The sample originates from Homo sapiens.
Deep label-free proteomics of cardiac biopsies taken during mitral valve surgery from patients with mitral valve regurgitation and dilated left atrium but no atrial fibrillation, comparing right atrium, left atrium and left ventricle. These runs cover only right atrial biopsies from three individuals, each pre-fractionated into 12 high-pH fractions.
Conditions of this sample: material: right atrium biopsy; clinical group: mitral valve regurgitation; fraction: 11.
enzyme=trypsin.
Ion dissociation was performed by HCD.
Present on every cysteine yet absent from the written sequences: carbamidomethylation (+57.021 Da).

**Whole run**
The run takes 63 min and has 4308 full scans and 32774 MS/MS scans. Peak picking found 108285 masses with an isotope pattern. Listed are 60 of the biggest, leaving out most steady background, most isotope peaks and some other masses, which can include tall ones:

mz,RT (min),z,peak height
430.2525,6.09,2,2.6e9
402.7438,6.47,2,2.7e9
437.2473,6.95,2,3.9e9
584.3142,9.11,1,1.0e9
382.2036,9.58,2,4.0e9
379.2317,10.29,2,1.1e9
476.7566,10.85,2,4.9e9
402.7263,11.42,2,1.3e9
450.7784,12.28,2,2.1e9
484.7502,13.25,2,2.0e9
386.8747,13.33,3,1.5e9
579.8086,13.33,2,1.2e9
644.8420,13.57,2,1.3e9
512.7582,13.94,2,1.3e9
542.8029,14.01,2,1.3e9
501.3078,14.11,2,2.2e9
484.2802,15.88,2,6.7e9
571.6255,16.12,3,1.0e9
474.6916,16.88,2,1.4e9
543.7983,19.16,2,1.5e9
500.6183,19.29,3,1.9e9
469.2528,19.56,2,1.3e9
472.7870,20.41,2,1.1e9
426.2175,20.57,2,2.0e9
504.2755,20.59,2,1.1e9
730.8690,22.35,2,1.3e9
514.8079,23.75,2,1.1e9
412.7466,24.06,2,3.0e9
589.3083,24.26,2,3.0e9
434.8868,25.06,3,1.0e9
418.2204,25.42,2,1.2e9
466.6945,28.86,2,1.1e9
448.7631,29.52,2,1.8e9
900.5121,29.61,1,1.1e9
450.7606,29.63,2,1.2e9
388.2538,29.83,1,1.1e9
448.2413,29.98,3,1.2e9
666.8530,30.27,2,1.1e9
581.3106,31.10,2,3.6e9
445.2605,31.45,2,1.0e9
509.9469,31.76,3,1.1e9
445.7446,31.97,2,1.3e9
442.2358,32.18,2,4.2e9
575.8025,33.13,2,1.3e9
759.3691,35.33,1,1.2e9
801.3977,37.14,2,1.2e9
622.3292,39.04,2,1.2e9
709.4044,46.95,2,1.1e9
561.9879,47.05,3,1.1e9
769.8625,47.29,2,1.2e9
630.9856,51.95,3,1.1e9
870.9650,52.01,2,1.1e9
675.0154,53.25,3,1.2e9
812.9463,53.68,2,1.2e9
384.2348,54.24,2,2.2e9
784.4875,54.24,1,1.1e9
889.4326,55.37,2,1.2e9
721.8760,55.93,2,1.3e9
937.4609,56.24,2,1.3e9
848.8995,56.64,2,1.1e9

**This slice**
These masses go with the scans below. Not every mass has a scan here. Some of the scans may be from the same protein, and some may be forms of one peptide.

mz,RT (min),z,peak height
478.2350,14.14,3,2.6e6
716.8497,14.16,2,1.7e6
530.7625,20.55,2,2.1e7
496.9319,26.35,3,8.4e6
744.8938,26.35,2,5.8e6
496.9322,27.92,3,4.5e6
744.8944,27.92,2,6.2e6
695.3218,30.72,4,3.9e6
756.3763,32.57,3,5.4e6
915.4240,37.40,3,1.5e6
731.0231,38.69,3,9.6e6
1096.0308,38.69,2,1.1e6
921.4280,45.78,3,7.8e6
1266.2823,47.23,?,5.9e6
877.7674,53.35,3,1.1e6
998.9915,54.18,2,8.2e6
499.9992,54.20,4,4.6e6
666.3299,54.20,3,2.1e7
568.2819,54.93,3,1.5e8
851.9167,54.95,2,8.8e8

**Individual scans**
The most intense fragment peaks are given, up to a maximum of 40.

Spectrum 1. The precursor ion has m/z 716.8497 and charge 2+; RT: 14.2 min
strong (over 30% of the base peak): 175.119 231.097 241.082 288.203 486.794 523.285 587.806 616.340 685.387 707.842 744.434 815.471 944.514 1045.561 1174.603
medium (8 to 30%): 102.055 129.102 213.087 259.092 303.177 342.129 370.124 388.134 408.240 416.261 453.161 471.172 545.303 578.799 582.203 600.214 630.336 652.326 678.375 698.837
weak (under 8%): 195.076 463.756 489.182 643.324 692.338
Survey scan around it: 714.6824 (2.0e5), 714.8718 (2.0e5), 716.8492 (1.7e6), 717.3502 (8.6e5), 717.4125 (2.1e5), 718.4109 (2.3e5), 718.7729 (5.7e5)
Sequence: EEETEAKAELQR
How sure: near certain, 99%
Source protein: Myosin-6 (MYH6, P13533) (or a close relative)
Explained peaks: 102.06 (a1), 175.12 (y1), 231.10 (a2), 241.08 (b2-H2O), 259.09 (b2), 303.18 (y2), 370.12 (b3-H2O), 388.13 (b3), 408.24 (y7²⁺), 416.26 (y3), 463.76 (y8-H2O²⁺), 471.17 (b4-H2O), 489.18 (b4), 523.29 (y9²⁺), 545.30 (y4), 578.80 (y10-H2O²⁺), 587.81 (y10²⁺), 600.21 (b5-H2O), 616.34 (y5), 643.32 (y11-H2O²⁺), 652.33 (y11²⁺), 707.84 (precursor-H2O²⁺), 744.43 (y6), 815.47 (y7), 944.51 (y8), 1045.56 (y9), 1174.60 (y10)

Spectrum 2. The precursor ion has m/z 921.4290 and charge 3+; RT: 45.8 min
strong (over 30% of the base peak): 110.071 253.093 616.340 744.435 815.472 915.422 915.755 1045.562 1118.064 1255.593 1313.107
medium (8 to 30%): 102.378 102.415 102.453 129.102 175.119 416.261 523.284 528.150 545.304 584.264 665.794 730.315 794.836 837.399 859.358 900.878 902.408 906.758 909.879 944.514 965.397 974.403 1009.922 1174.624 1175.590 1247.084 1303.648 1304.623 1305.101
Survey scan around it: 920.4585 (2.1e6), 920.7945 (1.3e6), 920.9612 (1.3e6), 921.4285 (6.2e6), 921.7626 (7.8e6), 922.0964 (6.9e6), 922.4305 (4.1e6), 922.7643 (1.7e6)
Relative to scan 1, the neutral mass is about 1329.58 Da heavier. Shared peaks include that scan's y3, y4, y5, y6, y7, y8, y9 and y9²⁺.
Sequence: HDCDLLREQYEEETEAKAELQR
How sure: near certain, 99%
Source protein: Myosin-6 (MYH6, P13533) (or a close relative)
Explained peaks: 110.07 (imm(H)), 175.12 (y1), 253.09 (b2), 416.26 (y3), 523.28 (y9²⁺), 528.15 (b4), 545.30 (y4), 584.26 (b9²⁺), 616.34 (y5), 665.79 (b10²⁺), 730.32 (b11²⁺), 744.44 (y6), 794.84 (b12²⁺), 815.47 (y7), 837.40 (y20³⁺), 859.36 (b13²⁺), 900.88 (b14-H2O²⁺), 909.88 (b14²⁺), 915.42 (precursor-H2O³⁺), 915.76 (precursor-NH3³⁺), 944.51 (y8), 965.40 (b15-H2O²⁺), 974.40 (b15²⁺), 1009.92 (b16²⁺), 1045.56 (y9), 1118.06 (y18²⁺), 1247.08 (y20-NH3²⁺), 1255.59 (y20²⁺), 1303.65 (y11), 1313.11 (y21²⁺)

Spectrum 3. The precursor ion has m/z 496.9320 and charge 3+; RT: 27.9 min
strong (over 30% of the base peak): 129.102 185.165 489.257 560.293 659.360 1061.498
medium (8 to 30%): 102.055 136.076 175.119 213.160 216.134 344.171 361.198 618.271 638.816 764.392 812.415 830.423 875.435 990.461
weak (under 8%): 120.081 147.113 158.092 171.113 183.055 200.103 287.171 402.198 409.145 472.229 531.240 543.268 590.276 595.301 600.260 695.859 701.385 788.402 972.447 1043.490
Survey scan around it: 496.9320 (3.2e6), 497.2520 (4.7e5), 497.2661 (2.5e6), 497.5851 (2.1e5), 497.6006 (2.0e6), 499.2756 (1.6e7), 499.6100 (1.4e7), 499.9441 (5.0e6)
Sequence: VLSKAN[Deamidated]SEVAQWR
How sure: near certain, 99%
Source protein: Myosin-6 (MYH6, P13533) (or a close relative)
Explained peaks: 102.06 (imm(E)), 158.09 (y1-NH3), 171.11 (internal VA), 175.12 (y1), 185.17 (a2), 200.10 (internal AQ), 213.16 (b2), 216.13 (internal SK), 287.17 (internal SKA), 344.17 (y2-NH3), 361.20 (y2), 402.20 (internal SKAN[Deamidated]), 472.23 (y3-NH3), 489.26 (y3), 543.27 (y4-NH3), 560.29 (y4), 595.30 (y10²⁺), 638.82 (y11²⁺), 659.36 (y5), 701.39 (b7), 788.40 (y6), 812.42 (b8-H2O), 830.42 (b8), 875.44 (y7), 972.45 (y8-H2O), 990.46 (y8), 1043.49 (y9-H2O), 1061.50 (y9)

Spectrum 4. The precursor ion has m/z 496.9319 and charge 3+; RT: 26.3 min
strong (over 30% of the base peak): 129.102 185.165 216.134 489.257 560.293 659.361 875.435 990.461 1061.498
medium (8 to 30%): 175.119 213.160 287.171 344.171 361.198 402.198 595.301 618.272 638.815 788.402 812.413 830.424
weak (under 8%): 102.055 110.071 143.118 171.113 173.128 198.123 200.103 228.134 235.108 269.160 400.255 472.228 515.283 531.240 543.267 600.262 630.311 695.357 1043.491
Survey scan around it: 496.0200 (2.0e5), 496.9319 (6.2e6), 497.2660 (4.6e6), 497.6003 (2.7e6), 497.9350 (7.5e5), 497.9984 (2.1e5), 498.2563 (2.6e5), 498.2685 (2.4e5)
Same precursor as scan 3, but 2 min earlier. Shared peaks include scan 3's y4, y5, y6, y7, y8, y9, y10²⁺ and y11²⁺.
Sequence: VLSKAN[Deamidated]SEVAQWR
How sure: near certain, 99%
Source protein: Myosin-6 (MYH6, P13533) (or a close relative)
Explained peaks: 102.06 (imm(E)), 143.12 (internal VA-CO), 171.11 (internal VA), 175.12 (y1), 185.17 (a2), 198.12 (internal SK-H2O), 200.10 (internal AQ), 213.16 (b2), 216.13 (internal SK), 269.16 (internal SKA-H2O), 287.17 (internal SKA), 344.17 (y2-NH3), 361.20 (y2), 400.26 (internal LSKA), 402.20 (internal SKAN[Deamidated]), 472.23 (y3-NH3), 489.26 (y3), 543.27 (y4-NH3), 560.29 (y4), 595.30 (y10²⁺), 638.82 (y11²⁺), 659.36 (y5), 695.36 (y12²⁺), 788.40 (y6), 812.41 (b8-H2O), 830.42 (b8), 875.44 (y7), 990.46 (y8), 1043.49 (y9-H2O), 1061.50 (y9)

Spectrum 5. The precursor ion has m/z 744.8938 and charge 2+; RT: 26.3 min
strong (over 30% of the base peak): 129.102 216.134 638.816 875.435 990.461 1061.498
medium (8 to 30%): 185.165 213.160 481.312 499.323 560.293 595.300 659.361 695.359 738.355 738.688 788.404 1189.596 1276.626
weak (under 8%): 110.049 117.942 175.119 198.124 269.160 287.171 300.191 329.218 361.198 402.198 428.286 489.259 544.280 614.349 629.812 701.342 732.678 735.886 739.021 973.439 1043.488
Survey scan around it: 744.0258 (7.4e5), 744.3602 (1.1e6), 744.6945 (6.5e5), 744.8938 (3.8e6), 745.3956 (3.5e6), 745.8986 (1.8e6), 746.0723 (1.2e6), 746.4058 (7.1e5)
The same neutral mass as scan 4, in a different charge state and at about the same time. The peaks in common include that scan's y5, y6, y7, y8, y9, y10²⁺, y11²⁺ and y12²⁺.
Sequence: VLSKAN[Deamidated]SEVAQWR
How sure: near certain, 99%
Source protein: Myosin-6 (MYH6, P13533) (or a close relative)
Explained peaks: 175.12 (y1), 185.17 (a2), 198.12 (internal SK-H2O), 213.16 (b2), 216.13 (internal SK), 269.16 (internal SKA-H2O), 287.17 (internal SKA), 300.19 (b3), 329.22 (internal LSK), 361.20 (y2), 402.20 (internal SKAN[Deamidated]), 428.29 (b4), 481.31 (b5-H2O), 489.26 (y3), 499.32 (b5), 560.29 (y4), 595.30 (y10²⁺), 614.35 (b6), 629.81 (y11-H2O²⁺), 638.82 (y11²⁺), 659.36 (y5), 695.36 (y12²⁺), 735.89 (precursor-H2O²⁺), 788.40 (y6), 875.44 (y7), 973.44 (y8-NH3), 990.46 (y8), 1043.49 (y9-H2O), 1061.50 (y9), 1189.60 (y10), 1276.63 (y11)

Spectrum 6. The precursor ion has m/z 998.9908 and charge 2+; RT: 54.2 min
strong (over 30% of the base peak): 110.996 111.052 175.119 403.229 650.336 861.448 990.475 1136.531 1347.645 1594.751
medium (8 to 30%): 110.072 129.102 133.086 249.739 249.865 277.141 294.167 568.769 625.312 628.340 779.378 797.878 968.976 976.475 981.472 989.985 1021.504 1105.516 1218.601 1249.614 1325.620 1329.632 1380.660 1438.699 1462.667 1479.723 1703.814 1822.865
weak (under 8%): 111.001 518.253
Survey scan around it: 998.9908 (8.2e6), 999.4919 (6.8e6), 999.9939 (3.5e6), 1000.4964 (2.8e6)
Sequence: HRLQN[Deamidated]EIEDLMVDVER
How sure: near certain, 99%
Source protein: Myosin-6 (MYH6, P13533) (or a close relative)
Explained peaks: 110.07 (imm(H)), 175.12 (y1), 277.14 (b2-NH3), 294.17 (b2), 403.23 (y3), 518.25 (y4), 568.77 (b9²⁺), 625.31 (b10²⁺), 650.34 (b5), 779.38 (b6), 797.88 (b13²⁺), 861.45 (y7), 976.48 (y8), 989.99 (precursor-H2O²⁺), 990.48 (precursor-NH3²⁺), 1021.50 (b8), 1105.52 (y9), 1136.53 (b9), 1218.60 (y10), 1249.61 (b10), 1329.63 (y11-H2O), 1347.65 (y11), 1380.66 (b11), 1462.67 (y12), 1479.72 (b12), 1594.75 (b13), 1703.81 (y14), 1822.87 (b15)

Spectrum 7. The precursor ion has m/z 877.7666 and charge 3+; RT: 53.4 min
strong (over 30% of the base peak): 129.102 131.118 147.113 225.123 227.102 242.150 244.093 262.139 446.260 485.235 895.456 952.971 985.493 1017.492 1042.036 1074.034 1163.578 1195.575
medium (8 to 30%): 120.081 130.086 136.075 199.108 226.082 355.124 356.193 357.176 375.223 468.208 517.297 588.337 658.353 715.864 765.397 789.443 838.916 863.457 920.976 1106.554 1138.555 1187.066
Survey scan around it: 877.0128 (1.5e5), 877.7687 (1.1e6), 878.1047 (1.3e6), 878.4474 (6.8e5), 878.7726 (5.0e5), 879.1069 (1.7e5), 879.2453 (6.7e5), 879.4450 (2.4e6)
Sequence: LQNEIEDLM[Oxidation]VDVERSNAAAAALDK
How sure: near certain, 99%
Source protein: Myosin-6 (MYH6, P13533) (or a close relative)
Explained peaks: 129.10 (y1-H2O), 130.09 (y1-NH3), 147.11 (y1), 225.12 (b2-NH3), 226.08 (internal NE-H2O), 242.15 (b2), 244.09 (internal NE), 262.14 (y2), 356.19 (b3), 357.18 (internal NEI), 375.22 (y3), 446.26 (y4), 468.21 (b4-NH3), 485.24 (b4), 517.30 (y5), 588.34 (y6), 658.35 (y13²⁺), 715.86 (y14²⁺), 765.40 (y15²⁺), 838.92 (y16²⁺), 863.46 (y17-CH4SO²⁺), 895.46 (y17²⁺), 920.98 (y18-CH4SO²⁺), 952.97 (y18²⁺), 985.49 (y19-CH4SO²⁺), 1017.49 (y19²⁺), 1042.04 (y20-CH4SO²⁺), 1074.03 (y20²⁺), 1106.55 (y21-CH4SO²⁺), 1138.56 (y21²⁺), 1163.58 (y22-CH4SO²⁺), 1187.07 (y22-NH3²⁺), 1195.58 (y22²⁺)

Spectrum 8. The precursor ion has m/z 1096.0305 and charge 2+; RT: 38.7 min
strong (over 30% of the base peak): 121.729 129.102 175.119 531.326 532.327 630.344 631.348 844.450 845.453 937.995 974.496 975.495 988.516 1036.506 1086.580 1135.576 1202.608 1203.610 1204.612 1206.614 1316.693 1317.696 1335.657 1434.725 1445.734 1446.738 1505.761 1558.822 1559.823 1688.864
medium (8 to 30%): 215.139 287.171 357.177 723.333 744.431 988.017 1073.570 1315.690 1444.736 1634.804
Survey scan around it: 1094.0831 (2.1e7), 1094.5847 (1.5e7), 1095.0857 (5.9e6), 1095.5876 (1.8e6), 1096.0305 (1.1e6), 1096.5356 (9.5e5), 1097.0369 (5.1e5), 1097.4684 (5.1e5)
Sequence: LQDAEEAVEAVNAKCSSLEK
How sure: very likely, 90%
Source protein: Myosin-6 (MYH6, P13533)
Explained peaks: 129.10 (y1-H2O), 357.18 (b3), 723.33 (y6), 1036.51 (y9), 1135.58 (y10), 1206.61 (y11), 1335.66 (y12), 1434.73 (y13), 1505.76 (y14), 1634.80 (y15)

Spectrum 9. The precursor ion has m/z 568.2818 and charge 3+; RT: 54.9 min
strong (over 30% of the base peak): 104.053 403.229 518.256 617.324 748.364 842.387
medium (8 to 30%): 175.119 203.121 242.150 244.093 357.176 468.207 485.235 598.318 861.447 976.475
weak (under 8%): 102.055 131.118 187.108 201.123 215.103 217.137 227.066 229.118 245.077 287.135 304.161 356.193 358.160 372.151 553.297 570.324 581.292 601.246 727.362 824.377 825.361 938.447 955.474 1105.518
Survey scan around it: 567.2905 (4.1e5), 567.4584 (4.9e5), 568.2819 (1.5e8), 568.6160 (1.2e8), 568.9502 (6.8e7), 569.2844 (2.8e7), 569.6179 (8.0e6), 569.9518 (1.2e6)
Relative to scan 6, this peptide measures about 294.14 Da lighter. Shared peaks include scan 6's y1, y3, y4, y7, y8 and y9. Moved by the same mass: scan 6's b5 to 356.19 (b3 here), b6 to 485.24 (b4 here), b8 to 727.36 (b6 here), b9 to 842.39 (b7 here), b10 to 955.47 (b8 here).
Sequence: LQNEIEDLMVDVER
How sure: near certain, 98%
Source protein: Myosin-6 (MYH6, P13533) (or a close relative)
Explained peaks: 102.06 (imm(E)), 104.05 (imm(M)), 175.12 (y1), 187.11 (internal VD-CO), 201.12 (internal DL-CO), 215.10 (internal VD), 227.07 (internal ED-H2O), 229.12 (internal DL), 242.15 (b2), 244.09 (internal NE), 245.08 (internal ED), 287.14 (y2-NH3), 304.16 (y2), 356.19 (b3), 357.18 (internal NEI), 358.16 (internal IED), 372.15 (internal QNE), 403.23 (y3), 468.21 (b4-NH3), 485.24 (b4), 518.26 (y4), 570.32 (a5), 581.29 (b5-NH3), 598.32 (b5), 617.32 (y5), 727.36 (b6), 748.36 (y6), 824.38 (b7-H2O), 825.36 (b7-NH3), 842.39 (b7), 861.45 (y7), 938.45 (b8-NH3), 955.47 (b8), 976.48 (y8), 1105.52 (y9)

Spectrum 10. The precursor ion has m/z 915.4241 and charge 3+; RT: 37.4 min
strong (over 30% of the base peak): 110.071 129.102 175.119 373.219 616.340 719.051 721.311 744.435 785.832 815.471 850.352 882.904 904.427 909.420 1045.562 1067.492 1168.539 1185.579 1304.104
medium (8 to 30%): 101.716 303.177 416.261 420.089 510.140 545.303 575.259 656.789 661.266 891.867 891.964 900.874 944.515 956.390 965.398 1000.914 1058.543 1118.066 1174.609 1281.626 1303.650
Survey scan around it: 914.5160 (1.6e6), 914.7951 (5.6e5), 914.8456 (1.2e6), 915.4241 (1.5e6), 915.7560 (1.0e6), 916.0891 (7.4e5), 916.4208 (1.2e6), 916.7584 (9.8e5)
Sequence: HDCD[Dehydrated]LLREQYEEETEAKAELQR
How sure: toss-up, 45%
Not ruled out: HD[Dehydrated]CDLLREQYEEETEAKAELQR (toss-up, 45%)
The fragments leave the site open.
Source protein: Myosin-6 (MYH6, P13533) (or a close relative)
Explained peaks for the leading candidate: 110.07 (imm(H)), 175.12 (y1), 303.18 (y2), 416.26 (y3), 510.14 (b4), 545.30 (y4), 575.26 (b9²⁺), 616.34 (y5), 656.79 (b10²⁺), 721.31 (b11²⁺), 744.44 (y6), 785.83 (b12²⁺), 815.47 (y7), 850.35 (b13²⁺), 891.87 (b14-H2O²⁺), 900.87 (b14²⁺), 909.42 (precursor-H2O³⁺), 944.52 (y8), 956.39 (b15-H2O²⁺), 965.40 (b15²⁺), 1000.91 (b16²⁺), 1045.56 (y9), 1118.07 (y18²⁺), 1174.61 (y10), 1303.65 (y11), 1304.10 (y21²⁺)

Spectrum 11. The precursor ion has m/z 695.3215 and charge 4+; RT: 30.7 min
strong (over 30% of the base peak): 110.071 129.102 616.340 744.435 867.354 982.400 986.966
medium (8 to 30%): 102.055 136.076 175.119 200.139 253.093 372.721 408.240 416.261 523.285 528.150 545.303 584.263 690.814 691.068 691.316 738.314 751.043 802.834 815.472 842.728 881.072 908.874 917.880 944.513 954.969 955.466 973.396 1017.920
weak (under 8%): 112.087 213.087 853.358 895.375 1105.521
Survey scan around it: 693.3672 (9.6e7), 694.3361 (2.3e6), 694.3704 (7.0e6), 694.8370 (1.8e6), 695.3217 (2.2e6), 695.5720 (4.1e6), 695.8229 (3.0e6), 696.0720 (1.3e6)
Sequence: unknown

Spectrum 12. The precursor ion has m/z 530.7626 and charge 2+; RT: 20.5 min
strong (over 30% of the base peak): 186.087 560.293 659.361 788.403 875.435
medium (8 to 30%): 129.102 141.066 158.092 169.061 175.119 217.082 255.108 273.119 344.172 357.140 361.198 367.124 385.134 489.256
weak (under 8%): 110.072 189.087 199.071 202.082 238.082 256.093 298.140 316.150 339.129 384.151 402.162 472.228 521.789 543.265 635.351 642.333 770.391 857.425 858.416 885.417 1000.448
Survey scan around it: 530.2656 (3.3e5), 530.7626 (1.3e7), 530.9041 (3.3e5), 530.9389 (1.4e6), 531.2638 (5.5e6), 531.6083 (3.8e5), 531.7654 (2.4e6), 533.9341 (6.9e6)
Relative to scan 5, the neutral mass is about 428.26 Da lighter. Shared peaks include scan 5's y1, y2, y3, y4, y5, y6 and y7. Shifted by that mass: that scan's b6 to 186.09 (b2 here).
Sequence: ANSEVAQWR
How sure: near certain, 99%
Source protein: Myosin-6 (MYH6, P13533) (or a close relative)
Explained peaks: 158.09 (a2), 169.06 (b2-NH3), 175.12 (y1), 186.09 (b2), 189.09 (internal SE-CO), 199.07 (internal SE-H2O), 202.08 (internal NS), 217.08 (internal SE), 255.11 (b3-H2O), 256.09 (b3-NH3), 273.12 (b3), 298.14 (internal SEV-H2O), 316.15 (internal SEV), 344.17 (y2-NH3), 361.20 (y2), 384.15 (b4-H2O), 385.13 (b4-NH3), 402.16 (b4), 472.23 (y3-NH3), 489.26 (y3), 543.27 (y4-NH3), 560.29 (y4), 642.33 (y5-NH3), 659.36 (y5), 770.39 (y6-H2O), 788.40 (y6), 857.43 (y7-H2O), 858.42 (y7-NH3), 875.44 (y7)

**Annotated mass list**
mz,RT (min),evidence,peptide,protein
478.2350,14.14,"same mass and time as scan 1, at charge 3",EEETEAKAELQR,MYH6 (or a close relative)
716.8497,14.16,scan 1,EEETEAKAELQR,MYH6 (or a close relative)
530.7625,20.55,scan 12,ANSEVAQWR,MYH6 (or a close relative)
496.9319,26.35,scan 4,VLSKAN[Deamidated]SEVAQWR,MYH6 (or a close relative)
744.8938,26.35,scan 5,VLSKAN[Deamidated]SEVAQWR,MYH6 (or a close relative)
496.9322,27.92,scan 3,VLSKAN[Deamidated]SEVAQWR,MYH6 (or a close relative)
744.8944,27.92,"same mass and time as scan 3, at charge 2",VLSKAN[Deamidated]SEVAQWR,MYH6 (or a close relative)
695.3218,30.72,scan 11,not assigned,-
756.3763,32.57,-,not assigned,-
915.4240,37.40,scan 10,HDCD[Dehydrated]LLREQYEEETEAKAELQR (site uncertain),MYH6 (or a close relative)
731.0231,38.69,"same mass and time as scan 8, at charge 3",LQDAEEAVEAVNAKCSSLEK,MYH6
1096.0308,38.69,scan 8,LQDAEEAVEAVNAKCSSLEK,MYH6
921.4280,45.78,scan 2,HDCDLLREQYEEETEAKAELQR,MYH6 (or a close relative)
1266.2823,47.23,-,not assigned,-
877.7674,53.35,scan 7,LQNEIEDLM[Oxidation]VDVERSNAAAAALDK,MYH6 (or a close relative)
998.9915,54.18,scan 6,HRLQN[Deamidated]EIEDLMVDVER,MYH6 (or a close relative)
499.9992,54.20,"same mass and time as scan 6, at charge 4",HRLQN[Deamidated]EIEDLMVDVER,MYH6 (or a close relative)
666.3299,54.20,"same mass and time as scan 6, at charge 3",HRLQN[Deamidated]EIEDLMVDVER,MYH6 (or a close relative)
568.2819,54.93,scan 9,LQNEIEDLMVDVER,MYH6 (or a close relative)
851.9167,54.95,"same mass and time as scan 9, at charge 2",LQNEIEDLMVDVER,MYH6 (or a close relative)

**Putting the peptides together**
- Scans 1, 2, 3, 4, 5, 6, 7, 8, 9, 10 and 12: 8 peptides of Myosin-6 (MYH6, P13533). These scans cover residues 1340-1374, 1399-1418 and 1421-1446 of its 1939 residues. 7 of the peptides could also come from a close relative.